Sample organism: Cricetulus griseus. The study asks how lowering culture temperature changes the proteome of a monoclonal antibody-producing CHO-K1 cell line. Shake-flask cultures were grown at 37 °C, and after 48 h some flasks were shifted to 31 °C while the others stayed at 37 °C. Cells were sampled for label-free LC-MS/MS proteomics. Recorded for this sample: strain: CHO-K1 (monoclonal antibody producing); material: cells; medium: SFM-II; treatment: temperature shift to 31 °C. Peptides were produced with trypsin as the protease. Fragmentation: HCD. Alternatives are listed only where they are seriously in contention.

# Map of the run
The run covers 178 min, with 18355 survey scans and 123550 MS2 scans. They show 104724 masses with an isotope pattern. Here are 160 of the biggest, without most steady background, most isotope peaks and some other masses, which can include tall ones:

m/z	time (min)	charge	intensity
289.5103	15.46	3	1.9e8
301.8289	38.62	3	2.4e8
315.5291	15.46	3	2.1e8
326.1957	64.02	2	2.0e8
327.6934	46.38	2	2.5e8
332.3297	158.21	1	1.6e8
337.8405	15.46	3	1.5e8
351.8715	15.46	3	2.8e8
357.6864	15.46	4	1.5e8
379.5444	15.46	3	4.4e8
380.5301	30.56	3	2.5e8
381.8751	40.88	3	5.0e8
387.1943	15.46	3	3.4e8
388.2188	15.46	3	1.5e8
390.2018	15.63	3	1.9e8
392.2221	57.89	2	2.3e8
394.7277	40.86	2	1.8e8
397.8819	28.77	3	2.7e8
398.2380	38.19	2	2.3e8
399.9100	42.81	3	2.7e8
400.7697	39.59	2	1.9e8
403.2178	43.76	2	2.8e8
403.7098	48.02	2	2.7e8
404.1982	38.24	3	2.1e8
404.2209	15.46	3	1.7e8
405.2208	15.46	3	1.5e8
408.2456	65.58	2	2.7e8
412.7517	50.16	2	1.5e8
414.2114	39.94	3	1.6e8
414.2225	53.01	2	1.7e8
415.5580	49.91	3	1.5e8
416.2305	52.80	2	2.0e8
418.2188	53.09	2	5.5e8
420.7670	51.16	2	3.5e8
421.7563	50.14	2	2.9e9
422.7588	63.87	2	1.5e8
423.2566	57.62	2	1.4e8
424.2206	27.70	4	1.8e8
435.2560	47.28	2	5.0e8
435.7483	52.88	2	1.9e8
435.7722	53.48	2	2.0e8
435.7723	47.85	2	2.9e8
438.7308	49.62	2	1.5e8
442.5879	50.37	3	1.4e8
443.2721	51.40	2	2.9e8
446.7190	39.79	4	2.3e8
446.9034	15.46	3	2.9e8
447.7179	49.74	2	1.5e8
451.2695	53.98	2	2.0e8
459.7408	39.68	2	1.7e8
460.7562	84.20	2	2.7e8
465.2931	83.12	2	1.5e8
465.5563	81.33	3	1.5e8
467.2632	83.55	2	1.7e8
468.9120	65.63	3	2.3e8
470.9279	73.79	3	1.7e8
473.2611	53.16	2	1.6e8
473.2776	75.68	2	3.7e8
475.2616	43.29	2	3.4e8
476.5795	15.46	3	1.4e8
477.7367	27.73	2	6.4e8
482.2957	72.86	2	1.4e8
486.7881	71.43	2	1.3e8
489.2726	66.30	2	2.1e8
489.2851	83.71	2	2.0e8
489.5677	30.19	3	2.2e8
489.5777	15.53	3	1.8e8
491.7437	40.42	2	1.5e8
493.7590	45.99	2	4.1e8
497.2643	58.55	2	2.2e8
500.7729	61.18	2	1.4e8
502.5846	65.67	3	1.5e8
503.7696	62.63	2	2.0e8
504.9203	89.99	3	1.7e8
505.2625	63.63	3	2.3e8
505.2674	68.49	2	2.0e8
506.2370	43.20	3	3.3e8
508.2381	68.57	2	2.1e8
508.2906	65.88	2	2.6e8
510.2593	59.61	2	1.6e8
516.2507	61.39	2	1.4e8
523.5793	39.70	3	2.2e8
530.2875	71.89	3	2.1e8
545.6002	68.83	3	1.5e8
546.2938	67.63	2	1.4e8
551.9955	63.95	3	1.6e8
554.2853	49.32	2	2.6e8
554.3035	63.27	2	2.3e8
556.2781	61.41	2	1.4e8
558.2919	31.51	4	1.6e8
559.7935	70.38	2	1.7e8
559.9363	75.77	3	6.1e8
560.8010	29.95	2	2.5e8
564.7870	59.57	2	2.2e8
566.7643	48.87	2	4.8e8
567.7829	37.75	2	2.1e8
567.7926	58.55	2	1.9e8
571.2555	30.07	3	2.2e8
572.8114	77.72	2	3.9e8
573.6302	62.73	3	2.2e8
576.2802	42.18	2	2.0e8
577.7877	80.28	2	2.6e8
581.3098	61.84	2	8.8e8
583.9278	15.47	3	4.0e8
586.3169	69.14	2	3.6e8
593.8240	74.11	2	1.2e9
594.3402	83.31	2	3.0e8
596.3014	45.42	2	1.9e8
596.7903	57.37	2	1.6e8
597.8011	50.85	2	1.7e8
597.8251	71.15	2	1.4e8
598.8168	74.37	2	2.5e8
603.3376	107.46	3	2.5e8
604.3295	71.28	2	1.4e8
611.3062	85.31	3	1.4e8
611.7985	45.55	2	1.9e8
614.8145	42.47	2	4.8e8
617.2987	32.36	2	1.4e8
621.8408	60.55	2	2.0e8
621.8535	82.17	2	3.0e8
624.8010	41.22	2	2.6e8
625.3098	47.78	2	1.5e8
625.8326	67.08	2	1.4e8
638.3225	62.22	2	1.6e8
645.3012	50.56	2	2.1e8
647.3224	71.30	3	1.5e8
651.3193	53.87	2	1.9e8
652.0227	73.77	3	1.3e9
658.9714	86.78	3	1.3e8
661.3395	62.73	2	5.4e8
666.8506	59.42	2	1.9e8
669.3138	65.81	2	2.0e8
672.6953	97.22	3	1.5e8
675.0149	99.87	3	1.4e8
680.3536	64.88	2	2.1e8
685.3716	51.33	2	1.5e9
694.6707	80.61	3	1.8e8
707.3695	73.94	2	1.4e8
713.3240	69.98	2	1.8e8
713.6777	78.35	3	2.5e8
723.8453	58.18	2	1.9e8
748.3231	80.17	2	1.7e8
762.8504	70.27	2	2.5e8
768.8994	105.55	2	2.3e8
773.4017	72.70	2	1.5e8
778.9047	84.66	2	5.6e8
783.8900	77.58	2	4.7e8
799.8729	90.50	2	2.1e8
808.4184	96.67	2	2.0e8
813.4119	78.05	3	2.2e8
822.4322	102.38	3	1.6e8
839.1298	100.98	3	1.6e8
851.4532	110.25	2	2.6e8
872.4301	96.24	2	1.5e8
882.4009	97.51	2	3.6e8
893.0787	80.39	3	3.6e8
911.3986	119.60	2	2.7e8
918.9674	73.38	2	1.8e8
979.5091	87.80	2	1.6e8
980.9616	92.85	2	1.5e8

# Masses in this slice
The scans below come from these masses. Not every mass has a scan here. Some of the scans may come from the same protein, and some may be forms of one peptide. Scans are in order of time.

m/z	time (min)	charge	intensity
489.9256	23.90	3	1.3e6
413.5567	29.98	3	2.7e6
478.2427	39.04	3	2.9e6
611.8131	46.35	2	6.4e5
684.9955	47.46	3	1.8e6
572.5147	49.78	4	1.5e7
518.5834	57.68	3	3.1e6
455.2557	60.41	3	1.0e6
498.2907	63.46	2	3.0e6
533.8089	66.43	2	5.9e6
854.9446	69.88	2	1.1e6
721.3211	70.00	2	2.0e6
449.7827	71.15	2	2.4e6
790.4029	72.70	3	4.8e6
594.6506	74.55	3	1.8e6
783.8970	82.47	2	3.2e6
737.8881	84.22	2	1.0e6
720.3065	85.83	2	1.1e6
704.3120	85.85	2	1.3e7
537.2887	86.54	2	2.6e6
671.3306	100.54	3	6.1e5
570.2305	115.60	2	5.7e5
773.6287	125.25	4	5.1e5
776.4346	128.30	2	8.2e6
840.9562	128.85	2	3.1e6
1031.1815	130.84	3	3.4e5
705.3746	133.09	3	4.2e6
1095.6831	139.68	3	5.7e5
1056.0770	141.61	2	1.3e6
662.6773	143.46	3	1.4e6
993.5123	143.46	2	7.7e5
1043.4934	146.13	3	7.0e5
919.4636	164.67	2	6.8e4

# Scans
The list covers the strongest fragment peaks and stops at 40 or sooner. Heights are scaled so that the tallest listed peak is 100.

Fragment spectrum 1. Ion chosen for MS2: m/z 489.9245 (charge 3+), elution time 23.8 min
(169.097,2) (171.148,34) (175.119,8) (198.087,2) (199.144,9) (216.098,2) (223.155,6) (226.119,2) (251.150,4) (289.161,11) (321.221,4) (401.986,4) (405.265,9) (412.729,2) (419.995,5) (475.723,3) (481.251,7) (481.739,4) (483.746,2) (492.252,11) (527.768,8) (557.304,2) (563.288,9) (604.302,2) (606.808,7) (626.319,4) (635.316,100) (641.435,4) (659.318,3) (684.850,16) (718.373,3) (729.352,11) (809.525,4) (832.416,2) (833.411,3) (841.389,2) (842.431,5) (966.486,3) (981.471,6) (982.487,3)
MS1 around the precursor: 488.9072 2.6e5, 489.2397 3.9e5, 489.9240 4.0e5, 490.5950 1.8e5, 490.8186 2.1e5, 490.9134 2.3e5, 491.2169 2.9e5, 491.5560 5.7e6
Candidates, best first: {"VVGSAAPARPASDGGR": "99%"}
Source protein: LOW QUALITY PROTEIN: protein FAM8A1 isoform X2 (Fam8a1, A0A9J7GUV8)
Annotation: 175.119 y1+, 289.161 y3+, 492.252 y10++, 527.768 y11++, 563.288 y12++, 606.808 y13++, 635.316 y14++, 684.850 y15++, 199.144 b2+, 483.746 y10-NH3++, 171.148 a2+, 169.097 int(AP), 198.087 int(GSA-H2O), 216.098 int(GSA)

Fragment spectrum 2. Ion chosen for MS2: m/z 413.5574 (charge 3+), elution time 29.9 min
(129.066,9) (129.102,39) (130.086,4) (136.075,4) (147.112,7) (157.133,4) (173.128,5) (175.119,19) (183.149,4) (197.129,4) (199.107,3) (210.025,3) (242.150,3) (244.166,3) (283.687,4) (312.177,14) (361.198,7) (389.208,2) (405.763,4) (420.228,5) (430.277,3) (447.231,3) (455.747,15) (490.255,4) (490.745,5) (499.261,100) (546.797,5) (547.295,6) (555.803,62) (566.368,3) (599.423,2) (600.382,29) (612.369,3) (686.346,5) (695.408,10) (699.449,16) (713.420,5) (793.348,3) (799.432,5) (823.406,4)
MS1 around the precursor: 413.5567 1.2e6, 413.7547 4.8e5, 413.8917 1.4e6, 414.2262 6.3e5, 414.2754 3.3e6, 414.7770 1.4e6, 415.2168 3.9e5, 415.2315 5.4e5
Candidates, best first: {"GALSALREEHR": "99%"}
Source protein: Hepatocyte growth factor-regulated tyrosine kinase substrate (Hgs, G3GX75)
Annotation: 175.119 y1+, 312.177 y2+, 420.228 y6++, 455.747 y7++, 499.261 y8++, 555.803 y9++, 129.066 b2+, 242.150 b3+, 447.231 y7-NH3++, 490.255 y8-H2O++, 490.745 y8-NH3++, 546.797 y9-H2O++, 547.295 y9-NH3++

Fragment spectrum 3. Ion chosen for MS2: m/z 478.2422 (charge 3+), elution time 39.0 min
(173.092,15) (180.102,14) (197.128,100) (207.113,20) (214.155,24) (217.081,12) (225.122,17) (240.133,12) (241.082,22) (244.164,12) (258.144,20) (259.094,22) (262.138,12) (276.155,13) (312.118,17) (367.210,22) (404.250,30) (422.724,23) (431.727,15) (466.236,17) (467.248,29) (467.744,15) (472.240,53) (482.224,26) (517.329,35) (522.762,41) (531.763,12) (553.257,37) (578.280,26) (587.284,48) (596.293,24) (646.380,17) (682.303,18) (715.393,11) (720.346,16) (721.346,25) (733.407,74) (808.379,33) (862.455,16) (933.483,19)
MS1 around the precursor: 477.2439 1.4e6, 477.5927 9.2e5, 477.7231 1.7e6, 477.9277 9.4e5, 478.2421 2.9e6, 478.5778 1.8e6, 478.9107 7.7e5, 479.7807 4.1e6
Candidates, best first: {"QLEEAESELKEK": "99%"}
Source protein: Laminin subunit gamma-1 (Lamc1, A0A8C2LYC0)
Annotation: 276.155 y2+, 404.250 y3+, 517.329 y4+, 646.380 y5+, 733.407 y6+, 367.210 y6++, 862.455 y7+, 431.727 y7++, 933.483 y8+, 467.248 y8++, 531.763 y9++, 596.293 y10++, 258.144 y2-H2O+, 715.393 y6-H2O+, 422.724 y7-H2O++, 522.762 y9-H2O++, 587.284 y10-H2O++, 225.122 b2-NH3+, 482.224 b4-H2O+, 553.257 b5-H2O+, 682.303 b6-H2O+, 214.155 a2+, 472.240 parent-H2O+++, 217.081 int(ES), 241.082 int(EE-H2O), 259.094 int(EE)

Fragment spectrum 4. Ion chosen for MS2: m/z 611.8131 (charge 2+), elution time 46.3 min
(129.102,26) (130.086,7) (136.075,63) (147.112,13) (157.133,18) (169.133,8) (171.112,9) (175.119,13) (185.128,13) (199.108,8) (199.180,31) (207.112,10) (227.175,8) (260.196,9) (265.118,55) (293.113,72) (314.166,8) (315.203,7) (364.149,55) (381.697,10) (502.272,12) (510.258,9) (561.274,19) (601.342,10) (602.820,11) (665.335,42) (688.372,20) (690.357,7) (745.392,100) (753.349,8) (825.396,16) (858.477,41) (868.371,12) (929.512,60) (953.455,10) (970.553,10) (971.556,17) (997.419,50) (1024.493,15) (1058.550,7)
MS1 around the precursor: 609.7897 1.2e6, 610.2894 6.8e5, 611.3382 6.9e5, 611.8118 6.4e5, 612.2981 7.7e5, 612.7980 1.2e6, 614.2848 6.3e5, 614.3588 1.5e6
Candidates, best first: {"YEALGSVQQAR selected as M+1": "99%"}
Source protein: Methylthioribose-1-phosphate isomerase (Mri1, G3HCZ4)
Annotation: 175.119 y1+, 502.272 y4+, 601.342 y5+, 688.372 y6+, 745.392 y7+, 858.477 y8+, 929.512 y9+, 1058.550 y10+, 293.113 b2+, 364.149 b3+, 265.118 a2+, 157.133 int(AL-CO), 171.112 int(LG), 185.128 int(AL), 136.075 imm Y

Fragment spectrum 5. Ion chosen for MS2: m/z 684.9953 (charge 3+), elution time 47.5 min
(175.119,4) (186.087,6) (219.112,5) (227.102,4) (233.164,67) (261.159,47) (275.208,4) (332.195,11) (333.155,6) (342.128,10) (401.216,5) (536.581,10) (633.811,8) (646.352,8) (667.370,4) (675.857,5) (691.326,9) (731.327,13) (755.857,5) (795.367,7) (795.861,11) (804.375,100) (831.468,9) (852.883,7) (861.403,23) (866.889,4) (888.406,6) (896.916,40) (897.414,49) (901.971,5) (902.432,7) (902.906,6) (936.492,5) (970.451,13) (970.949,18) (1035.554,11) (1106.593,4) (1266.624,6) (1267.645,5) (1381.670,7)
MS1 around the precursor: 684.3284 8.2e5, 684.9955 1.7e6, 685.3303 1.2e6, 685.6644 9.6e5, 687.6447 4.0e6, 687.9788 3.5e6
Candidates, best first: {"IFANPEDC(cam)AGFGKGENAKK": "99%"}
Source protein: Microsomal glutathione S-transferase 1 (H671_8g19410, A0A061HWY0)
Annotation: 275.208 y2+, 646.352 y6+, 831.468 y8+, 1035.554 y10+, 1106.593 y11+, 1266.624 y12+, 633.811 y12++, 691.326 y13++, 755.857 y14++, 804.375 y15++, 861.403 y16++, 896.916 y17++, 970.451 y18++, 261.159 b2+, 332.195 b3+, 795.367 y15-H2O++, 795.861 y15-NH3++, 852.883 y16-NH3++, 888.406 y17-NH3++, 233.164 a2+, 186.087 int(AN), 219.112 int(FA), 227.102 int(PE), 333.155 int(FAN), 342.128 int(PED), 897.414 y17++ isotope, 970.949 y18++ isotope

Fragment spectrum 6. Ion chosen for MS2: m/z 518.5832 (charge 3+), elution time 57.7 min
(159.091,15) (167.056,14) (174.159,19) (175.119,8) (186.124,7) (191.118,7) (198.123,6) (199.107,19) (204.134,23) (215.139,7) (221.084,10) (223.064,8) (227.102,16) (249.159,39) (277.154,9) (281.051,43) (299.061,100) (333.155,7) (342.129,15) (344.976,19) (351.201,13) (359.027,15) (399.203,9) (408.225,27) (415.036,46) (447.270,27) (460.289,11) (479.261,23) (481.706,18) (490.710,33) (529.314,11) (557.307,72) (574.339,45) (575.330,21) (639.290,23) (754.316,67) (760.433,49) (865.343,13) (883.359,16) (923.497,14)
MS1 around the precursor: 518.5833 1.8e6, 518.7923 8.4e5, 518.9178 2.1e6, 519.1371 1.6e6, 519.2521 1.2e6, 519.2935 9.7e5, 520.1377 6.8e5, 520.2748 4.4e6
Candidates, best first: {"KIFANPEDC(cam)AGFGK": "99%"}
Source protein: Microsomal glutathione S-transferase 1 (H671_8g19410, A0A061HWY0)
Annotation: 204.134 y2+, 351.201 y3+, 408.225 y4+, 479.261 y5+, 639.290 y6+, 754.316 y7+, 883.359 y8+, 490.710 y9++, 460.289 b4+, 574.339 b5+, 865.343 y8-H2O+, 481.706 y9-H2O++, 186.124 b3-H2O++, 557.307 b5-NH3+, 199.107 int(PE-CO), 227.102 int(PE), 333.155 int(FAN), 342.129 int(PED)

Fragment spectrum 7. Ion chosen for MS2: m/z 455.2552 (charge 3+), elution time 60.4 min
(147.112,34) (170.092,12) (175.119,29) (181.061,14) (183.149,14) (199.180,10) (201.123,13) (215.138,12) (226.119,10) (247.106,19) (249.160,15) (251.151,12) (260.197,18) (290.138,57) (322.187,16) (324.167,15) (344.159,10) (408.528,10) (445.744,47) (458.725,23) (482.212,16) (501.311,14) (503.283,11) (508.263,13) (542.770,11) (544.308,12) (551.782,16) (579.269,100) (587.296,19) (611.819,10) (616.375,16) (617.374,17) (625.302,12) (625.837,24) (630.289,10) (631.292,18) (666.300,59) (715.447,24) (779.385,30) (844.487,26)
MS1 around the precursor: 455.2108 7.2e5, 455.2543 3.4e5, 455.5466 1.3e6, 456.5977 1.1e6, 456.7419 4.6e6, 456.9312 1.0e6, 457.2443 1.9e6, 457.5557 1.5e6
Candidates, best first: {"IYDKETLNVLR": "99%"}
Source protein: WD repeat-containing protein 89 (Wdr89, A0A9J7G1K7)
Annotation: 175.119 y1+, 501.311 y4+, 715.447 y6+, 844.487 y7+, 544.308 y9++, 625.837 y10++, 249.160 a2+

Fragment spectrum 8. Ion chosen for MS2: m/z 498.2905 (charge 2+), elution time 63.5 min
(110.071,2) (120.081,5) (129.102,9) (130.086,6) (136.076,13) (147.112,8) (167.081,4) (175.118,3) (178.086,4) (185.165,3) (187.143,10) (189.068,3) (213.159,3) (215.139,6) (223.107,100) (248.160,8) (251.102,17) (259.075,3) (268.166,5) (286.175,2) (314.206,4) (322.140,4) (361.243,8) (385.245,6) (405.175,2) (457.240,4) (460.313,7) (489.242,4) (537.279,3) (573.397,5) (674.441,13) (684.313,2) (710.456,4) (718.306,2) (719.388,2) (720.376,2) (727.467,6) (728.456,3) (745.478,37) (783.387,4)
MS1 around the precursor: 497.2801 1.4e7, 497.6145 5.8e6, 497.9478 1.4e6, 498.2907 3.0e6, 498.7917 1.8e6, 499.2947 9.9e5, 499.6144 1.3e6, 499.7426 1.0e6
Candidates, best first: {"SYATIVLTK": "99%"}
Source protein: Microsomal glutathione S-transferase 1 (H671_8g19410, A0A061HWY0)
Annotation: 147.112 y1+, 248.160 y2+, 361.243 y3+, 460.313 y4+, 573.397 y5+, 674.441 y6+, 745.478 y7+, 251.102 b2+, 322.140 b3+, 129.102 y1-H2O+, 130.086 y1-NH3+, 727.467 y7-H2O+, 728.456 y7-NH3+, 405.175 b4-H2O+, 223.107 a2+, 185.165 int(IV-CO), 187.143 int(TI-CO), 213.159 int(IV), 215.139 int(TI), 268.166 int(ATI-H2O), 286.175 int(ATI), 314.206 int(TIV), 385.245 int(ATIV), 136.076 imm Y

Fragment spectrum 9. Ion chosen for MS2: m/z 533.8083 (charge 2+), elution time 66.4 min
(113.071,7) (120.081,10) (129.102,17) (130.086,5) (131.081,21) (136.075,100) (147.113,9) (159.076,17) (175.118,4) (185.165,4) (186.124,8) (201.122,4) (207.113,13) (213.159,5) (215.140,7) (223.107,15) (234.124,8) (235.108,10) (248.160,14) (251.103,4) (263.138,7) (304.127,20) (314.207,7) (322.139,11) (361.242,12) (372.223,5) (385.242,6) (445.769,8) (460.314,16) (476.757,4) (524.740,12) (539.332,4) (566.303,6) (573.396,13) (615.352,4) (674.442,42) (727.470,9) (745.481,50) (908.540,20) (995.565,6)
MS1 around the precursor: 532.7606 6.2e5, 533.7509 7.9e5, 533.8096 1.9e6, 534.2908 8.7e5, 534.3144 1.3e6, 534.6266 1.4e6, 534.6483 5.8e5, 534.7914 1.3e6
Relative to scan 8, the neutral mass is about 71.04 Da heavier. Shared peaks include scan 8's y1+, y2+, y3+, y4+, y5+, y6+ and y7+. Moved by the same mass: that scan's b2+ to 322.139 (b3+ here).
Candidates, best first: {"ASYATIVLTK": "99%"}
Source protein: Microsomal glutathione S-transferase 1 (H671_8g19410, A0A061HWY0)
Annotation: 147.113 y1+, 248.160 y2+, 361.242 y3+, 460.314 y4+, 573.396 y5+, 674.442 y6+, 745.481 y7+, 908.540 y8+, 995.565 y9+, 159.076 b2+, 322.139 b3+, 129.102 y1-H2O+, 130.086 y1-NH3+, 727.470 y7-H2O+, 445.769 y8-H2O++, 304.127 b3-H2O+, 131.081 a2+, 185.165 int(IV-CO), 207.113 int(YA-CO), 213.159 int(IV), 215.140 int(TI), 223.107 int(SY-CO), 235.108 int(YA), 251.103 int(SY), 314.207 int(TIV), 385.242 int(ATIV), 136.075 imm Y

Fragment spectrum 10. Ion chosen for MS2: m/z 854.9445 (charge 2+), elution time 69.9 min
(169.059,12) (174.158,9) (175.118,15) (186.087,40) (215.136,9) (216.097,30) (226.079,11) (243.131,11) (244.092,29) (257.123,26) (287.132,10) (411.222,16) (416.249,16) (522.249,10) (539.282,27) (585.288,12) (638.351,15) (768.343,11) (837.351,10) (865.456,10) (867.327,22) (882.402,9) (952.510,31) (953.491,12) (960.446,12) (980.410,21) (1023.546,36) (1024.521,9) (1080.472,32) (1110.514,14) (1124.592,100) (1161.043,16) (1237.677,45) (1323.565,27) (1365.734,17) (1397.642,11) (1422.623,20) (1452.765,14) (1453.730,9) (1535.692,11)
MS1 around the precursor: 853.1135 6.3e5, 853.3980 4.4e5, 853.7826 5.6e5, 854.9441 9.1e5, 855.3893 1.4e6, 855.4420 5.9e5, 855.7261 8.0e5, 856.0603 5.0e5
Candidates, best first: {"GQASQITASNLVQTYK": "99%"}
Source protein: DNA replication complex GINS protein PSF3 (Gins3, G3I2X6)
Annotation: 411.222 y3+, 539.282 y4+, 638.351 y5+, 952.510 y8+, 1023.546 y9+, 1124.592 y10+, 1237.677 y11+, 1365.734 y12+, 1452.765 y13+, 186.087 b2+, 257.123 b3+, 522.249 y4-NH3+, 169.059 b2-NH3+, 216.097 int(SQ)

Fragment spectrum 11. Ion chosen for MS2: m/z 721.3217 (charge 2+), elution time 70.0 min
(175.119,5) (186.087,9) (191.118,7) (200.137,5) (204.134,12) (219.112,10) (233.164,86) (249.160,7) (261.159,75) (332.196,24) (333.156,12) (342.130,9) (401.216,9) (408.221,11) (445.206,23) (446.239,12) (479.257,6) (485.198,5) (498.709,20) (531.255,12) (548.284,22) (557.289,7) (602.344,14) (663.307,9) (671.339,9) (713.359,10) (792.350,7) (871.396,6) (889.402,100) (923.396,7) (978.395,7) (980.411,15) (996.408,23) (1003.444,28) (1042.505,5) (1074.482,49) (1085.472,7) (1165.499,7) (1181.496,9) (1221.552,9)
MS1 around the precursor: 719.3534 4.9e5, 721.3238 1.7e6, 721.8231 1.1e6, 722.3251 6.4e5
Against scan 6, this peptide measures about 112.10 Da lighter. The peaks in common include scan 6's y2+, y4+ and y5+.
Candidates, best first: {"IFANP(ox)EDC(cam)AGFGK": "70%", "something else": "30%"}
Source protein: Microsomal glutathione S-transferase 1 (H671_8g19410, A0A061HWY0), if the peptide is right
Annotation: 204.134 y2+, 408.221 y4+, 479.257 y5+, 996.408 y9+, 498.709 y9++, 1181.496 y11+, 261.159 b2+, 332.196 b3+, 446.239 b4+, 978.395 y9-H2O+, 233.164 a2+, 186.087 int(AN), 191.118 int(FA-CO), 219.112 int(FA), 333.156 int(FAN)

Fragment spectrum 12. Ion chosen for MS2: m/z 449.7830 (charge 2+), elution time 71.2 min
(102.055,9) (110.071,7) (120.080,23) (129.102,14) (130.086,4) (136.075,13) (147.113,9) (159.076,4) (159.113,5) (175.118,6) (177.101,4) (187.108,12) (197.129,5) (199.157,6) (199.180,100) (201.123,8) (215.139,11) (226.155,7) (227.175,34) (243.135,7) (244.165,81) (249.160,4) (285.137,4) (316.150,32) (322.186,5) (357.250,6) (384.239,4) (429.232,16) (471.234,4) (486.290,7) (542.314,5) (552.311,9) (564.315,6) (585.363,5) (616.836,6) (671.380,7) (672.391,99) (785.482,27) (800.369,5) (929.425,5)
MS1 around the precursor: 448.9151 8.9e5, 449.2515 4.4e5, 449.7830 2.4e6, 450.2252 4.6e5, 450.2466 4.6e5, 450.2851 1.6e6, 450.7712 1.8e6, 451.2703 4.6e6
Candidates, best first: {"ILSVEIPK": "99%"}
Source protein: DNA replication complex GINS protein PSF3 (Gins3, G3I2X6)
Annotation: 147.113 y1+, 244.165 y2+, 357.250 y3+, 486.290 y4+, 585.363 y5+, 672.391 y6+, 785.482 y7+, 227.175 b2+, 542.314 b5+, 129.102 y1-H2O+, 130.086 y1-NH3+, 226.155 y2-H2O+, 384.239 y7-H2O++, 199.180 a2+, 159.113 int(SV-CO), 187.108 int(SV), 201.123 int(LS), 215.139 int(EI-CO), 243.135 int(EI), 316.150 int(SVE), 429.232 int(LSVE), 102.055 imm E

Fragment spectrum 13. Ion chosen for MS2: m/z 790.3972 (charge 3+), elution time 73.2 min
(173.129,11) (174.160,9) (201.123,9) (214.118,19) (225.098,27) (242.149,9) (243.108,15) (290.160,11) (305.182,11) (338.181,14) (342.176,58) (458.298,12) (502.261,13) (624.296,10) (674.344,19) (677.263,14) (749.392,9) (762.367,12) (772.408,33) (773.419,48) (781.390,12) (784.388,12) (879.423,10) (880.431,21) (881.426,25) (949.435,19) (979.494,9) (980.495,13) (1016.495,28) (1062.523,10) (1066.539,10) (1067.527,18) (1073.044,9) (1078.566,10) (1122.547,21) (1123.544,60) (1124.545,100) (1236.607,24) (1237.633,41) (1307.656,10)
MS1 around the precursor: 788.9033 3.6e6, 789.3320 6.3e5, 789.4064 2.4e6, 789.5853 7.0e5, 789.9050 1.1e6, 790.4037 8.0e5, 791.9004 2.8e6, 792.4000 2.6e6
Candidates, best first: {"HSLPSGLGLSETQITSHGFDGTK": "90%"}
Source protein: ADP-ribosylation factor interacting protein 1 (Arfip1, A0A8C2MWR0)
Annotation: 305.182 y3+, 624.296 y6+, 949.435 y9+, 1062.523 y10+, 1016.495 y20++, 1073.044 y21++, 225.098 b2+, 338.181 b3+, 749.392 b8+, 1307.656 b13+, 784.388 parent-H2O+++

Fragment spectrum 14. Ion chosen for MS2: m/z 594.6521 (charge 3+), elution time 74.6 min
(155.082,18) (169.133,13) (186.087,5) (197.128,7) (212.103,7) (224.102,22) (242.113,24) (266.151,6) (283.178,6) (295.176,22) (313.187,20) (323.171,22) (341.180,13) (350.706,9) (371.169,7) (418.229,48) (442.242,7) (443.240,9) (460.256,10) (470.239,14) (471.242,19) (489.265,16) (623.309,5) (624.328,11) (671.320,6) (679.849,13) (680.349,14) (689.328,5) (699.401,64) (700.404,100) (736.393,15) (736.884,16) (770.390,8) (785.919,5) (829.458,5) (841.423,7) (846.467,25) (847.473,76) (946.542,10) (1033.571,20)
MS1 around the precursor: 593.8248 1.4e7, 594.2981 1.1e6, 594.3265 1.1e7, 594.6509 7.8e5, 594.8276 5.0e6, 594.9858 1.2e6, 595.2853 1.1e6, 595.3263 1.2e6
Candidates, best first: {"GGPVILADEIKNPAMEK": "90%"}
Source protein: ADP-ribosylation factor interacting protein 1 (Arfip1, A0A8C2MWR0)
Annotation: 689.328 y6+, 623.309 y11++, 679.849 y12++, 736.393 y13++, 785.919 y14++, 212.103 b3+, 671.320 y6-H2O+, 680.349 y12++ isotope

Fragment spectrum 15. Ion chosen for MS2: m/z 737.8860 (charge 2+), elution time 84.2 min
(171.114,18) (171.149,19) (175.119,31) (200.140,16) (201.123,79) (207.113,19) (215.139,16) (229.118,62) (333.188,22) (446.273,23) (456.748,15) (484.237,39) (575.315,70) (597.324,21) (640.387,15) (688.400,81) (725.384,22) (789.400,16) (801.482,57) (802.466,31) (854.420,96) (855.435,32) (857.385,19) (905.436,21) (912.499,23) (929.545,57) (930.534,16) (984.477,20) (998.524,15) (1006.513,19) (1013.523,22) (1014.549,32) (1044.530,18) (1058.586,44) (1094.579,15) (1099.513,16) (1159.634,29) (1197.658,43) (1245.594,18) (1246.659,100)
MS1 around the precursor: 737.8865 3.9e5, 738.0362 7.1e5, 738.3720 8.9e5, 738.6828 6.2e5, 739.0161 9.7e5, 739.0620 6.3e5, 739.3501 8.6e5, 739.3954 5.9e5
Candidates, best first: {"VESTEQLIEIASR": "99%"}
Source protein: Laminin subunit gamma-1 (Lamc1, A0A8C2LYC0)
Annotation: 175.119 y1+, 333.188 y3+, 446.273 y4+, 575.315 y5+, 688.400 y6+, 801.482 y7+, 929.545 y8+, 1058.586 y9+, 1159.634 y10+, 1246.659 y11+, 229.118 b2+, 201.123 a2+
Apparently also in the isolation window: SKELTTEIDNNIEQISSYK/3 at m/z 738.03, with 484.237 y4+, 597.324 y5+, 725.384 y6+, 789.400 b7+, 854.420 y7+, 1245.594 b11+

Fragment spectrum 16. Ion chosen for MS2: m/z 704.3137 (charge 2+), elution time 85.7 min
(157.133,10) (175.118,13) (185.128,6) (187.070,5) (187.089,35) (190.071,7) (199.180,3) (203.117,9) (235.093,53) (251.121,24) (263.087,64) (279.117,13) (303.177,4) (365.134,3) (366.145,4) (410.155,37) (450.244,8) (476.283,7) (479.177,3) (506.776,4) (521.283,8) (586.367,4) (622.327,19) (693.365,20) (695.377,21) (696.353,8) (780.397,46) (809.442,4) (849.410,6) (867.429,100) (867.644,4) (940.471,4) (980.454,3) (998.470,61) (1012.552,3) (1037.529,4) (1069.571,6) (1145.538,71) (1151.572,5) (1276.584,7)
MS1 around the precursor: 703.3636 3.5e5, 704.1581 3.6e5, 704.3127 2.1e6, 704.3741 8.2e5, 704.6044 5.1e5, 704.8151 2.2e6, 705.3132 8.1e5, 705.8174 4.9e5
Candidates, best first: {"MMFMSSATAFQR": "99%"}
Source protein: Microsomal glutathione S-transferase 1 (H671_8g19410, A0A061HWY0)
Annotation: 175.118 y1+, 303.177 y2+, 450.244 y3+, 521.283 y4+, 622.327 y5+, 693.365 y6+, 780.397 y7+, 867.429 y8+, 998.470 y9+, 1145.538 y10+, 1276.584 y11+, 263.087 b2+, 410.155 b3+, 980.454 y9-H2O+, 235.093 a2+, 251.121 int(MF-CO), 279.117 int(MF), 366.145 int(FMS)
Apparently also in the isolation window: ALAGGPMISIYDAK/2 at m/z 703.87, with 185.128 b2+, 696.353 y6+, 809.442 y7+, 1037.529 y9+, 1151.572 y11+

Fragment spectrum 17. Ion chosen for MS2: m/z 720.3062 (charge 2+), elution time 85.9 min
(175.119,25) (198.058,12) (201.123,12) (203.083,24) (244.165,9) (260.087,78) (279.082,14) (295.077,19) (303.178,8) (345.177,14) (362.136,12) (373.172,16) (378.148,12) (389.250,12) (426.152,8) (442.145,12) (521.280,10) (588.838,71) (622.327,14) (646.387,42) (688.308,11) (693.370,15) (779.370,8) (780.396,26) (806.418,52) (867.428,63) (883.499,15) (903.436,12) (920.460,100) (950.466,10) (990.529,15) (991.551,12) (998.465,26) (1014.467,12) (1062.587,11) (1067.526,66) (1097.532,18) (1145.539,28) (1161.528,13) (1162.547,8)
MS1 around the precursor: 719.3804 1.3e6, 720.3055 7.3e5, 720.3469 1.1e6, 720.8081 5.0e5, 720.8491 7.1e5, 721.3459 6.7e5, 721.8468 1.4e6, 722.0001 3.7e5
Candidates, best first: {"MM(ox)FM(ox)SSATAFQR": "35%", "M(ox)M(ox)FMSSATAFQR": "30%", "M(ox)MFM(ox)SSATAFQR": "30%"}
Source protein: Microsomal glutathione S-transferase 1 (H671_8g19410, A0A061HWY0)
Annotation (best match): 175.119 y1+, 303.178 y2+, 521.280 y4+, 622.327 y5+, 693.370 y6+, 780.396 y7+, 867.428 y8+, 1014.467 y9+, 1161.528 y10+, 279.082 b2+, 426.152 b3+, 950.466 y9-CH4SO+, 1097.532 y10-CH4SO+, 688.308 parent-CH4SO++, 442.145 int(M(ox)FM(ox))
Apparently also in the isolation window: SGDLFNC(cam)GSLTIR/2 at m/z 720.35, with 260.087 b3+, 373.172 b4+, 389.250 y3+, 646.387 y6+, 806.418 y7+, 920.460 y8+, 1067.526 y9+

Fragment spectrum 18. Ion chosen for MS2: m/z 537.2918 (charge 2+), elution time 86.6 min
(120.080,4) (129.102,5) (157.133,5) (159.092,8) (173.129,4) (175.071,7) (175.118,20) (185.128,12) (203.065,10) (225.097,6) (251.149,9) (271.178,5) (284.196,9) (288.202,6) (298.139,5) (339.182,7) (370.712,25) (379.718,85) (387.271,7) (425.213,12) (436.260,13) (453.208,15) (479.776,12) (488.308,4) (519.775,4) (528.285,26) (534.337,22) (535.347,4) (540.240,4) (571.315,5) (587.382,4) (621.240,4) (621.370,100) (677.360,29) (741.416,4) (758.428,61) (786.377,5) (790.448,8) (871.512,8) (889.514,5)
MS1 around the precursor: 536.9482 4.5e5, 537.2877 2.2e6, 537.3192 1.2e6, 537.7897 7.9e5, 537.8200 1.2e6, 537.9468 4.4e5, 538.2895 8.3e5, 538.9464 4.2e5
Candidates, best first: {"DSEELLVLR": "95%"}
Source protein: Uncharacterized protein (I79_023442, G3IHY2)
Annotation: 175.118 y1+, 288.202 y2+, 387.271 y3+, 871.512 y7+, 436.260 y7++, 479.776 y8++, 203.065 b2+, 786.377 b7+, 271.178 y2-NH3+, 175.071 a2+, 528.285 parent-H2O++

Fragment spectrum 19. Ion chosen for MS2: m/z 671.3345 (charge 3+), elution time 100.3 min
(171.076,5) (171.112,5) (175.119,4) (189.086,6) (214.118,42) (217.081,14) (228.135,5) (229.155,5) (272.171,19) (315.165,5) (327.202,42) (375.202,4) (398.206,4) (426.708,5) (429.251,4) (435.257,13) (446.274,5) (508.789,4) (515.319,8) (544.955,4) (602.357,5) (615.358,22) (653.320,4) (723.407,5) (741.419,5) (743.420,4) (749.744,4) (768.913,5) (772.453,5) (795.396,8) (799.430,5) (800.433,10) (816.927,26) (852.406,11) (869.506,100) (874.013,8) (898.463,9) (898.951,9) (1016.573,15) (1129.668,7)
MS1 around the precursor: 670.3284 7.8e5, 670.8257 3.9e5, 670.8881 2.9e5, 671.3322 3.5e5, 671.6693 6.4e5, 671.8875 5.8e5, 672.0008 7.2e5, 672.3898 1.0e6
Candidates, best first: {"TDYPWRPTLSPFEFQK": "45%", "something else": "55%"}
Source protein: Laminin subunit gamma-1 (Lamc1, A0A8C2LYC0), if the peptide is right
Annotation: 795.396 y6+, 398.206 y6++, 816.927 y13++, 544.955 y13+++, 898.463 y14++, 217.081 b2+, 189.086 a2+

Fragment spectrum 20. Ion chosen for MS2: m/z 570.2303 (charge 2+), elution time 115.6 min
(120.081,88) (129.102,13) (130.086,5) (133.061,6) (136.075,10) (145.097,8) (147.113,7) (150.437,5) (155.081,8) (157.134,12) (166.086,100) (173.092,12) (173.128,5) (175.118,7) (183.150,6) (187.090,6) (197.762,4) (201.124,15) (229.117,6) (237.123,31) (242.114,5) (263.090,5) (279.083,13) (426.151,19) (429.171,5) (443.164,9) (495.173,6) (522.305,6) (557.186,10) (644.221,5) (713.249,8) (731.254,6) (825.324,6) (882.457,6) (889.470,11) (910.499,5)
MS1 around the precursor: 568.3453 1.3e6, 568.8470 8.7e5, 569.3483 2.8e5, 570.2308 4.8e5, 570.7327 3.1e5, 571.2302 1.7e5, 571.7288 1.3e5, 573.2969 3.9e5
Candidates, best first: {"M(ox)MFMSSATAF": "65%", "MM(ox)FMSSATAF": "35%"}
Source protein: Microsomal glutathione S-transferase 1 (H671_8g19410, A0A061HWY0)
Annotation (best match): 166.086 y1+, 237.123 y2+, 279.083 b2+, 426.151 b3+, 557.186 b4+, 644.221 b5+, 731.254 b6+, 713.249 b6-H2O+, 145.097 int(AT-CO), 155.081 int(AT-H2O), 173.092 int(AT), 120.081 imm F

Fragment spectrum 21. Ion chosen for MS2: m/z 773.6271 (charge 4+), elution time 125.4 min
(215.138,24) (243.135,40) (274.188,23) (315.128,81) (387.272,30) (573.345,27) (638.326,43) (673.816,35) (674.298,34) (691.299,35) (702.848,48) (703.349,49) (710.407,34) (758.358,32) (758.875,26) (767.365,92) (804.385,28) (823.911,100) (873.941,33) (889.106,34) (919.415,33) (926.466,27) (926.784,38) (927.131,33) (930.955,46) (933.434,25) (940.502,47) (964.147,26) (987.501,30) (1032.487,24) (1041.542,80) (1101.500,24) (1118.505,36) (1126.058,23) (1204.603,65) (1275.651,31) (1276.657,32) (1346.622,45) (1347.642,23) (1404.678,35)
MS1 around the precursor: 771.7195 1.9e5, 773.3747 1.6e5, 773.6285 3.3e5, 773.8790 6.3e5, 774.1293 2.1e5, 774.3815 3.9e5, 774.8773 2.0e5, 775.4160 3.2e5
Candidates, best first: {"NAEIGNKDFELDVLEEAYTTEHWLVR": "99%"}
Source protein: Dolichyl-diphosphooligosaccharide--protein glycosyltransferase subunit STT3A (Stt3a, A0A9J7JKB1)
Annotation: 274.188 y2+, 387.272 y3+, 573.345 y4+, 710.407 y5+, 940.502 y7+, 1041.542 y8+, 1204.603 y9+, 1275.651 y10+, 638.326 y10++, 1404.678 y11+, 702.848 y11++, 767.365 y12++, 823.911 y13++, 930.955 y15++, 987.501 y16++, 926.466 y23+++, 315.128 b3+, 1118.505 b10+, 1346.622 b12+, 673.816 b12++, 758.358 y12-H2O++, 1101.500 b10-NH3+, 215.138 int(EI-CO), 243.135 int(EI), 703.349 y11++ isotope, 1276.657 y10+ isotope

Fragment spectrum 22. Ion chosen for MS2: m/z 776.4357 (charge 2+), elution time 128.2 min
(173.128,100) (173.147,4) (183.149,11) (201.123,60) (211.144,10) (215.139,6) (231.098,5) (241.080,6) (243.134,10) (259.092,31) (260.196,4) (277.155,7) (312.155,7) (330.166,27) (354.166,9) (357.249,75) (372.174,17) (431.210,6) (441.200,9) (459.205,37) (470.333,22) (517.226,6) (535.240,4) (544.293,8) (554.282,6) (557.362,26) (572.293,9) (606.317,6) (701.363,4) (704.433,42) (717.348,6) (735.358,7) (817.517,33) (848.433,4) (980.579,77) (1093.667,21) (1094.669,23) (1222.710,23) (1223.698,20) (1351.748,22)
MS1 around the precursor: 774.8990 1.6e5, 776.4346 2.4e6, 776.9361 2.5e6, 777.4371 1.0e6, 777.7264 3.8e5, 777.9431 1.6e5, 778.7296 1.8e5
Candidates, best first: {"SLEEIYLFSLPIK": "99%"}
Source protein: Small ribosomal subunit protein uS5 (RPS2, P46791)
Annotation: 260.196 y2+, 357.249 y3+, 470.333 y4+, 557.362 y5+, 704.433 y6+, 817.517 y7+, 980.579 y8+, 1093.667 y9+, 1222.710 y10+, 1351.748 y11+, 201.123 b2+, 330.166 b3+, 459.205 b4+, 572.293 b5+, 735.358 b6+, 848.433 b7+, 312.155 b3-H2O+, 441.200 b4-H2O+, 554.282 b5-H2O+, 717.348 b6-H2O+, 173.128 a2+, 431.210 a4+, 544.293 a5+, 183.149 int(LP-CO), 211.144 int(LP), 215.139 int(LE-CO), 231.098 int(EE-CO), 241.080 int(EE-H2O), 243.134 int(LE), 259.092 int(EE), 277.155 int(IY), 354.166 int(LEE-H2O), 372.174 int(LEE), 535.240 int(EEIY), 1094.669 y9+ isotope

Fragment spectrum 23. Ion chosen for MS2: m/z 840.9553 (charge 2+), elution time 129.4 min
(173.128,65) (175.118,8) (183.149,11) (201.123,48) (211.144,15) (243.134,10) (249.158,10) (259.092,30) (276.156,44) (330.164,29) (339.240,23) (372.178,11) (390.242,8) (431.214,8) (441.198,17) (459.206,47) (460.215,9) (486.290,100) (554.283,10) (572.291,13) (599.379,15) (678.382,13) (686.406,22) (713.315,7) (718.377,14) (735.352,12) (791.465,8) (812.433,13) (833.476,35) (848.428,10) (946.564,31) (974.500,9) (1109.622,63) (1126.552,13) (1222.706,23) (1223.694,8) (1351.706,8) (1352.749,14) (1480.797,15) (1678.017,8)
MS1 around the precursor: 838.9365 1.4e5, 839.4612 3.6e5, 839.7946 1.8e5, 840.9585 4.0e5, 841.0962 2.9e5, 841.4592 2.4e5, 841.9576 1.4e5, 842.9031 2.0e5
Relative to scan 22, the neutral mass is about 129.04 Da heavier. Shared peaks include that scan's b2+, b3+, b4+, b5+, b6+ and b7+. Moved by the same mass: that scan's y3+ to 486.290 (y4+ here), y4+ to 599.379 (y5+ here), y5+ to 686.406 (y6+ here), y6+ to 833.476 (y7+ here), y7+ to 946.564 (y8+ here).
Candidates, best first: {"SLEEIYLFSLPIKE": "99%"}
Source protein: Small ribosomal subunit protein uS5 (RPS2, P46791)
Annotation: 276.156 y2+, 486.290 y4+, 599.379 y5+, 686.406 y6+, 833.476 y7+, 946.564 y8+, 1109.622 y9+, 1222.706 y10+, 1480.797 y12+, 201.123 b2+, 330.164 b3+, 459.206 b4+, 572.291 b5+, 735.352 b6+, 848.428 b7+, 441.198 b4-H2O+, 554.283 b5-H2O+, 173.128 a2+, 431.214 a4+, 183.149 int(LP-CO), 211.144 int(LP), 243.134 int(LE), 259.092 int(EE), 339.240 int(PIK), 372.178 int(LEE)

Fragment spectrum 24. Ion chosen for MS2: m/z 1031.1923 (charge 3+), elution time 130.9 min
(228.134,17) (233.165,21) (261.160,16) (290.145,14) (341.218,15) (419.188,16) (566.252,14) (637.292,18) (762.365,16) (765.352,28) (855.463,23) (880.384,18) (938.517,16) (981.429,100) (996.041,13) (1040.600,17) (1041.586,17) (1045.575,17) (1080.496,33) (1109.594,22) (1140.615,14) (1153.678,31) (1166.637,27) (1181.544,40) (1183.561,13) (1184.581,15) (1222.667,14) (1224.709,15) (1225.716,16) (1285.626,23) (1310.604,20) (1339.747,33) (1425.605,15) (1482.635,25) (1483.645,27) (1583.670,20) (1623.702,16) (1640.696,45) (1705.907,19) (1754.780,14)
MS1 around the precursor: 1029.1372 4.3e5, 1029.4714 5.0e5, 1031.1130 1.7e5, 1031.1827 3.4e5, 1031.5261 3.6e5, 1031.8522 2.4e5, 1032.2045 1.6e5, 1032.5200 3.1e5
Candidates, best first: {"VKLQELESLIANLGTGDETVTDQAFEDR": "90%"}
Source protein: Laminin subunit gamma-1 (Lamc1, A0A8C2LYC0)
Annotation: 290.145 y2+, 419.188 y3+, 566.252 y4+, 637.292 y5+, 765.352 y6+, 880.384 y7+, 981.429 y8+, 1080.496 y9+, 1181.544 y10+, 1310.604 y11+, 1425.605 y12+, 1482.635 y13+, 1583.670 y14+, 1640.696 y15+, 1040.600 b9+, 1153.678 b10+, 1224.709 b11+, 228.134 int(NL), 1225.716 b11+ isotope, 1483.645 y13+ isotope

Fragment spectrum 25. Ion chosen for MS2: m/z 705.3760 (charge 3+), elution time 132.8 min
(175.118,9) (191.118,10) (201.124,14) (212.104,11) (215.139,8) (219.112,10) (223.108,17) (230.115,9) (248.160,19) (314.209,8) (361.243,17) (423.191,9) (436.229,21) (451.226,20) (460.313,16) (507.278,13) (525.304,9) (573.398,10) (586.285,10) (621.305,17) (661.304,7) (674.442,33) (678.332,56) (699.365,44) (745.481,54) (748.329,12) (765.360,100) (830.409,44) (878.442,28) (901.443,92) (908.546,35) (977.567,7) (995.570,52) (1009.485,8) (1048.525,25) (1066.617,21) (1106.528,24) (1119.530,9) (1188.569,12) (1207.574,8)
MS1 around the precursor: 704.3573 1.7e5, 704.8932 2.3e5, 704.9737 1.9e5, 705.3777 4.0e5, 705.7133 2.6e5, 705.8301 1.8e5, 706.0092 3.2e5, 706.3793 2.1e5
Compared with scan 9, this peptide measures about 1047.50 Da heavier. Recurring here: scan 9's y2+, y3+, y4+, y5+, y6+, y7+, y8+ and y9+.
Candidates, best first: {"KDNEVLMAFASYATIVLTK": "99%"}
Source protein: Microsomal glutathione S-transferase 1 (H671_8g19410, A0A061HWY0)
Annotation: 248.160 y2+, 361.243 y3+, 460.313 y4+, 573.398 y5+, 674.442 y6+, 745.481 y7+, 908.546 y8+, 995.570 y9+, 1066.617 y10+, 586.285 b5+, 699.365 b6+, 830.409 b7+, 901.443 b8+, 451.226 b8++, 1048.525 b9+, 1119.530 b10+, 977.567 y9-H2O+, 525.304 y10-NH3++, 1188.569 b11-H2O+, 191.118 int(AF-CO), 215.139 int(TI), 219.112 int(AF), 314.209 int(TIV)

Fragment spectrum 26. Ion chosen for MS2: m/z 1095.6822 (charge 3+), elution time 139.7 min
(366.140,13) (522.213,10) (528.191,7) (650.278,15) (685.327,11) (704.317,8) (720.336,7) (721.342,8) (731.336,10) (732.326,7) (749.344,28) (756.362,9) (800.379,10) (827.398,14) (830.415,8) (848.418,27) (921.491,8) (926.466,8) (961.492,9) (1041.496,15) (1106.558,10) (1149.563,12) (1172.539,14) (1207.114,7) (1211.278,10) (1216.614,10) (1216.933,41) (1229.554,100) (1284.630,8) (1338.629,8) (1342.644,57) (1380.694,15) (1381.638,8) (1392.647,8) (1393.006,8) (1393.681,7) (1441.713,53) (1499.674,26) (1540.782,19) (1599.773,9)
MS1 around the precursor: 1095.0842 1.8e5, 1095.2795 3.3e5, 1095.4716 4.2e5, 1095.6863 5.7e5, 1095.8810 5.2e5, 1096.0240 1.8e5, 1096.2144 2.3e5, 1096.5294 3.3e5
Candidates, best first: unknown
A peptide near this m/z would explain some peaks: AGYTEQVVIGMDVAASEFFR/2 at m/z 1095.53, with 650.278 b6+, 685.327 y5+, 749.344 b7+, 756.362 y6+, 848.418 b8+, 926.466 y8+, 961.492 b9+, 1041.496 y9+, 1149.563 b11+, 1172.539 y10+, 1229.554 y11+, 1342.644 y12+, 1441.713 y13+, 1540.782 y14+

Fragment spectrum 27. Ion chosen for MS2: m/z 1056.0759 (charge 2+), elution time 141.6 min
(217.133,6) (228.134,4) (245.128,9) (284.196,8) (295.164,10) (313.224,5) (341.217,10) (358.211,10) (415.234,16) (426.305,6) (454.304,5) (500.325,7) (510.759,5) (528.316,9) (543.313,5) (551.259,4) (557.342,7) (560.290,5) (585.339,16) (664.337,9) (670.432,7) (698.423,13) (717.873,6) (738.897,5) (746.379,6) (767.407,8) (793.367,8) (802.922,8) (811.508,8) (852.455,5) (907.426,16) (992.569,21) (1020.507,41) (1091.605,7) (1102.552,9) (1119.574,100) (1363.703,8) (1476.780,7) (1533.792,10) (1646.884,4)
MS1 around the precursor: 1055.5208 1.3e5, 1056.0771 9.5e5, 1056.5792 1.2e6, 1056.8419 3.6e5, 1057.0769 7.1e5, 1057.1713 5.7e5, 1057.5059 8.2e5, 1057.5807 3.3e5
Candidates, best first: {"AHLNDIENIVPFLGIGLLY": "99%"}
Source protein: Microsomal glutathione S-transferase 1 (H671_8g19410, A0A061HWY0)
Annotation: 295.164 y2+, 992.569 y9+, 551.259 b5+, 664.337 b6+, 907.426 b8+, 1020.507 b9+, 510.759 b9++, 1119.574 b10+, 560.290 b10++, 1363.703 b12+, 1476.780 b13+, 738.897 b13++, 1533.792 b14+, 767.407 b14++, 1646.884 b15+, 852.455 b16++, 1102.552 b10-NH3+, 217.133 int(PF-CO), 228.134 int(LN), 245.128 int(PF), 284.196 int(LGI), 341.217 int(LGIG), 358.211 int(PFL), 415.234 int(PFLG), 528.316 int(PFLGI), 585.339 int(PFLGIG)

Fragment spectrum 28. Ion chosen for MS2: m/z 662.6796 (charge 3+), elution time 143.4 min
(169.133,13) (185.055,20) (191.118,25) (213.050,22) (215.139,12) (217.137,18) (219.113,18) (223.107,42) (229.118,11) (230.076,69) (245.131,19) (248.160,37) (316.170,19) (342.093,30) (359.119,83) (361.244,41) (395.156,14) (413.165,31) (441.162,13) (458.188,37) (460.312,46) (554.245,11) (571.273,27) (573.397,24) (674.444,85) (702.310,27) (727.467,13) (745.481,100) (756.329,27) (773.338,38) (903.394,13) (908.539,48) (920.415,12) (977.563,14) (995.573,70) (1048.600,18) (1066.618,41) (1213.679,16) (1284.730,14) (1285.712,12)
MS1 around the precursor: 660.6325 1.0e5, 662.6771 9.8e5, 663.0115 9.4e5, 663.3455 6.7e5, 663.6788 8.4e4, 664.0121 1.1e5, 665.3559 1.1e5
Relative to scan 25, the neutral mass is about 128.09 Da lighter. Shared peaks include that scan's y3+, y4+, y5+, y6+, y7+, y8+, y9+ and y10+. Shifted by that mass: that scan's b5+ to 458.188 (b4+ here), b6+ to 571.273 (b5+ here), b7+ to 702.310 (b6+ here), b9+ to 920.415 (b8+ here).
Candidates, best first: {"DNEVLMAFASYATIVLTK": "99%"}
Source protein: Microsomal glutathione S-transferase 1 (H671_8g19410, A0A061HWY0)
Annotation: 248.160 y2+, 361.244 y3+, 460.312 y4+, 573.397 y5+, 674.444 y6+, 745.481 y7+, 908.539 y8+, 995.573 y9+, 1066.618 y10+, 1213.679 y11+, 230.076 b2+, 359.119 b3+, 458.188 b4+, 571.273 b5+, 702.310 b6+, 920.415 b8+, 727.467 y7-H2O+, 977.563 y9-H2O+, 1048.600 y10-H2O+, 213.050 b2-NH3+, 342.093 b3-NH3+, 441.162 b4-NH3+, 554.245 b5-NH3+, 756.329 b7-NH3+, 903.394 b8-NH3+, 191.118 int(AF-CO), 215.139 int(TI), 217.137 int(LM-CO), 219.113 int(AF), 229.118 int(EV), 245.131 int(LM), 316.170 int(LMA)

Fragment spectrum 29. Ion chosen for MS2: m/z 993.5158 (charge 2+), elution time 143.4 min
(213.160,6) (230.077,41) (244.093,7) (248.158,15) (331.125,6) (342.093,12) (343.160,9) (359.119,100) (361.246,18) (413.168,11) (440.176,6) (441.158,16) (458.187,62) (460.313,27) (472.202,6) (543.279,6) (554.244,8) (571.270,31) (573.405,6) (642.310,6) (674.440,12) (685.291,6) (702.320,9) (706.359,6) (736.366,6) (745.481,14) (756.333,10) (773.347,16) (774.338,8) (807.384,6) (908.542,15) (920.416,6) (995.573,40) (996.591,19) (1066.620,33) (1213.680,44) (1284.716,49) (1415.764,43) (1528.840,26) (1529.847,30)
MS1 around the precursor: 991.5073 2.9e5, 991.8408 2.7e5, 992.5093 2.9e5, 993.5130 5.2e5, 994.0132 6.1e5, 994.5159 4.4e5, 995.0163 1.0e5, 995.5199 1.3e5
The same neutral mass as scan 28, at another charge and at about the same time. Recurring here: that scan's y3+, y4+, y6+, y7+, y8+, y9+, y10+ and y11+.
Candidates, best first: {"DNEVLMAFASYATIVLTK": "99%"}
Source protein: Microsomal glutathione S-transferase 1 (H671_8g19410, A0A061HWY0)
Annotation: 248.158 y2+, 361.246 y3+, 460.313 y4+, 674.440 y6+, 745.481 y7+, 908.542 y8+, 995.573 y9+, 1066.620 y10+, 1213.680 y11+, 1284.716 y12+, 1415.764 y13+, 1528.840 y14+, 230.077 b2+, 359.119 b3+, 458.187 b4+, 571.270 b5+, 773.347 b7+, 920.416 b8+, 342.093 b3-NH3+, 440.176 b4-H2O+, 441.158 b4-NH3+, 554.244 b5-NH3+, 685.291 b6-NH3+, 331.125 a3+, 543.279 a5+, 213.160 int(VL), 244.093 int(NE), 343.160 int(NEV), 1529.847 y14+ isotope

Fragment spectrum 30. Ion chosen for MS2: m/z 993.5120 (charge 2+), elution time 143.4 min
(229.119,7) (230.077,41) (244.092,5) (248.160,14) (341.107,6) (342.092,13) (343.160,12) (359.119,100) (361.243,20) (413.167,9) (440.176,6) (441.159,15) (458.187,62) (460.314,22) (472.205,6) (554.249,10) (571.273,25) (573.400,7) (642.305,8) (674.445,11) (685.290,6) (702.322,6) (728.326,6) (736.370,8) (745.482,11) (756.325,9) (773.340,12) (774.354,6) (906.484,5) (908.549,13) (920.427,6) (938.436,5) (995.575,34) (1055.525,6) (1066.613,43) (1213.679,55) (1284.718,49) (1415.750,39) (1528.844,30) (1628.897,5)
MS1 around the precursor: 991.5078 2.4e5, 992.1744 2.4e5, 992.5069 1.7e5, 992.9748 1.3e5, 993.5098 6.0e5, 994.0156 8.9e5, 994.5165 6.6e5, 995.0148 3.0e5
The same neutral mass as scan 28, in a different charge state and at about the same time. The peaks in common include that scan's y4+, y5+, y6+, y7+, y8+, y9+, y10+ and y11+.
Candidates, best first: {"DNEVLMAFASYATIVLTK": "99%"}
Source protein: Microsomal glutathione S-transferase 1 (H671_8g19410, A0A061HWY0)
Annotation: 248.160 y2+, 361.243 y3+, 460.314 y4+, 573.400 y5+, 674.445 y6+, 745.482 y7+, 908.549 y8+, 995.575 y9+, 1066.613 y10+, 1213.679 y11+, 1284.718 y12+, 1415.750 y13+, 1528.844 y14+, 230.077 b2+, 359.119 b3+, 458.187 b4+, 571.273 b5+, 773.340 b7+, 920.427 b8+, 341.107 b3-H2O+, 342.092 b3-NH3+, 440.176 b4-H2O+, 441.159 b4-NH3+, 554.249 b5-NH3+, 685.290 b6-NH3+, 756.325 b7-NH3+, 229.119 int(EV), 244.092 int(NE), 343.160 int(NEV)

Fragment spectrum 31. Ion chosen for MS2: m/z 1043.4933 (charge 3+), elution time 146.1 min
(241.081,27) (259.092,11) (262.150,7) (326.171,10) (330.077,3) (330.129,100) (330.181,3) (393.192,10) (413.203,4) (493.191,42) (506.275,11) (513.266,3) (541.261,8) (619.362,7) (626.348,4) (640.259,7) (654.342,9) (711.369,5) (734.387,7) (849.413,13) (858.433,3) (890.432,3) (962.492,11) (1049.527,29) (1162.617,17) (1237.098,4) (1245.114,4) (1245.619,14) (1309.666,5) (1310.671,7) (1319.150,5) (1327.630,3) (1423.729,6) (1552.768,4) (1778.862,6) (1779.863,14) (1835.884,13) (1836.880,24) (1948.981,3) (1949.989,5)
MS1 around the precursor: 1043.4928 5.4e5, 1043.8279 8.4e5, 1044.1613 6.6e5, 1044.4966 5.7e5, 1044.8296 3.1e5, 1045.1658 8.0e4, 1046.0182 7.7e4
Candidates, best first: {"(ac)-SEAYFPVESGALGPEENFLSLDDILMSR": "99%"}
Source protein: DNA replication complex GINS protein PSF3 (Gins3, G3I2X6)
Annotation: 262.150 y2+, 393.192 y3+, 506.275 y4+, 619.362 y5+, 734.387 y6+, 849.413 y7+, 962.492 y8+, 1049.527 y9+, 1162.617 y10+, 1309.666 y11+, 1423.729 y12+, 1552.768 y13+, 1778.862 y15+, 1835.884 y16+, 1948.981 y17+, 1245.114 y23++, 259.092 b2+, 330.129 b3+, 493.191 b4+, 640.259 b5+, 241.081 b2-H2O+, 326.171 int(PVE), 413.203 int(PVES), 541.261 int(PVESGA), 1310.671 y11+ isotope, 1779.863 y15+ isotope, 1836.880 y16+ isotope, 1949.989 y17+ isotope

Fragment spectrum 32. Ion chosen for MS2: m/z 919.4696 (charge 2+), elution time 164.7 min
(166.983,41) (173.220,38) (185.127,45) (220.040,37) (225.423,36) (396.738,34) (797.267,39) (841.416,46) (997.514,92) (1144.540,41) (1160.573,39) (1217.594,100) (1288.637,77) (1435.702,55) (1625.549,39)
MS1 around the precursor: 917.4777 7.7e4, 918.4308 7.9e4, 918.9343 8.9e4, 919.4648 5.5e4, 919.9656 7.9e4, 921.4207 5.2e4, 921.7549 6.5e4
Candidates, best first: {"ALAFFAGYGVTLSMAYR": "90%"}
Source protein: Microsomal glutathione S-transferase 1 (H671_8g19410, A0A061HWY0)
Annotation: 1160.573 y10+, 1217.594 y11+, 1288.637 y12+, 1435.702 y13+, 185.127 b2+, 841.416 b8+, 997.514 b10+

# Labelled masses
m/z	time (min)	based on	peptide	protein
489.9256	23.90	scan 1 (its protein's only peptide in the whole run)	VVGSAAPARPASDGGR	Fam8a1 (rests on one peptide)
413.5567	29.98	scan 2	GALSALREEHR	Hgs
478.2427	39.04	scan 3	QLEEAESELKEK	Lamc1
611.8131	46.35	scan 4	YEALGSVQQAR selected as M+1	Mri1
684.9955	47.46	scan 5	IFANPEDC(cam)AGFGKGENAKK	Microsomal glutathione S-transferase 1 (A0A061HWY0)
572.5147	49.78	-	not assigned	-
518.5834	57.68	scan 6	KIFANPEDC(cam)AGFGK	Microsomal glutathione S-transferase 1 (A0A061HWY0)
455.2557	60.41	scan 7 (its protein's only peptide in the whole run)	IYDKETLNVLR	Wdr89 (rests on one peptide)
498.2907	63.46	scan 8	SYATIVLTK	Microsomal glutathione S-transferase 1 (A0A061HWY0)
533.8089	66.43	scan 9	ASYATIVLTK	Microsomal glutathione S-transferase 1 (A0A061HWY0)
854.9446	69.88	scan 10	GQASQITASNLVQTYK	Gins3
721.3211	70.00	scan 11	IFANP(ox)EDC(cam)AGFGK (uncertain)	Microsomal glutathione S-transferase 1 (A0A061HWY0), if the peptide is right
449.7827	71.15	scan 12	ILSVEIPK	Gins3
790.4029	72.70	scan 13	HSLPSGLGLSETQITSHGFDGTK	Arfip1
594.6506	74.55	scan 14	GGPVILADEIKNPAMEK	Arfip1
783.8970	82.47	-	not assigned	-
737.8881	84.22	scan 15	VESTEQLIEIASR	Lamc1
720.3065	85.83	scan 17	MM(ox)FM(ox)SSATAFQR (site uncertain)	Microsomal glutathione S-transferase 1 (A0A061HWY0)
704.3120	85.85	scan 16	MMFMSSATAFQR	Microsomal glutathione S-transferase 1 (A0A061HWY0)
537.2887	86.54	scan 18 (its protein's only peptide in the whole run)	DSEELLVLR	Uncharacterized protein (G3IHY2) (rests on one peptide)
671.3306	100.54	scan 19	TDYPWRPTLSPFEFQK (only a guess)	Lamc1, if the peptide is right
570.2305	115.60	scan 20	M(ox)MFMSSATAF (site uncertain)	Microsomal glutathione S-transferase 1 (A0A061HWY0)
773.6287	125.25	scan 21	NAEIGNKDFELDVLEEAYTTEHWLVR	Stt3a
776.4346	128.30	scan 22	SLEEIYLFSLPIK	RPS2
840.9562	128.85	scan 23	SLEEIYLFSLPIKE	RPS2
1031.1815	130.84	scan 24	VKLQELESLIANLGTGDETVTDQAFEDR	Lamc1
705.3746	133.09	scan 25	KDNEVLMAFASYATIVLTK	Microsomal glutathione S-transferase 1 (A0A061HWY0)
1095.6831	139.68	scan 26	not assigned	-
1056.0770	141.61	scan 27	AHLNDIENIVPFLGIGLLY	Microsomal glutathione S-transferase 1 (A0A061HWY0)
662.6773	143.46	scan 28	DNEVLMAFASYATIVLTK	Microsomal glutathione S-transferase 1 (A0A061HWY0)
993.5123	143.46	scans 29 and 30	DNEVLMAFASYATIVLTK	Microsomal glutathione S-transferase 1 (A0A061HWY0)
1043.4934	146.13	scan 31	(ac)-SEAYFPVESGALGPEENFLSLDDILMSR	Gins3
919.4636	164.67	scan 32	ALAFFAGYGVTLSMAYR	Microsomal glutathione S-transferase 1 (A0A061HWY0)

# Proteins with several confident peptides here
- Scans 3, 15 and 24: 3 peptides of Laminin subunit gamma-1 (Lamc1, A0A8C2LYC0). These scans cover residues 1045-1072, 1136-1148 and 1465-1476 of its 1607 residues. Scan 19 may belong here too.
- Scans 5, 6, 8, 9, 16, 17, 20, 25, 27, 28, 29, 30 and 32: 10 peptides of Microsomal glutathione S-transferase 1 (H671_8g19410, A0A061HWY0). These scans cover residues 99-129, 133-152, 166-184 and 222-238 of its 246 residues. Scan 11 may belong here too.
- Scans 10, 12 and 31: 3 peptides of DNA replication complex GINS protein PSF3 (Gins3, G3I2X6). These scans cover residues 2-29, 83-90 and 192-207 of its 216 residues.
- Scans 13 and 14: 2 peptides of ADP-ribosylation factor interacting protein 1 (Arfip1, A0A8C2MWR0). These scans cover residues 35-57 and 108-124 of its 373 residues.
- Scans 22 and 23: 2 peptides of Small ribosomal subunit protein uS5 (RPS2, P46791). These scans cover residues 17-30 of its 202 residues.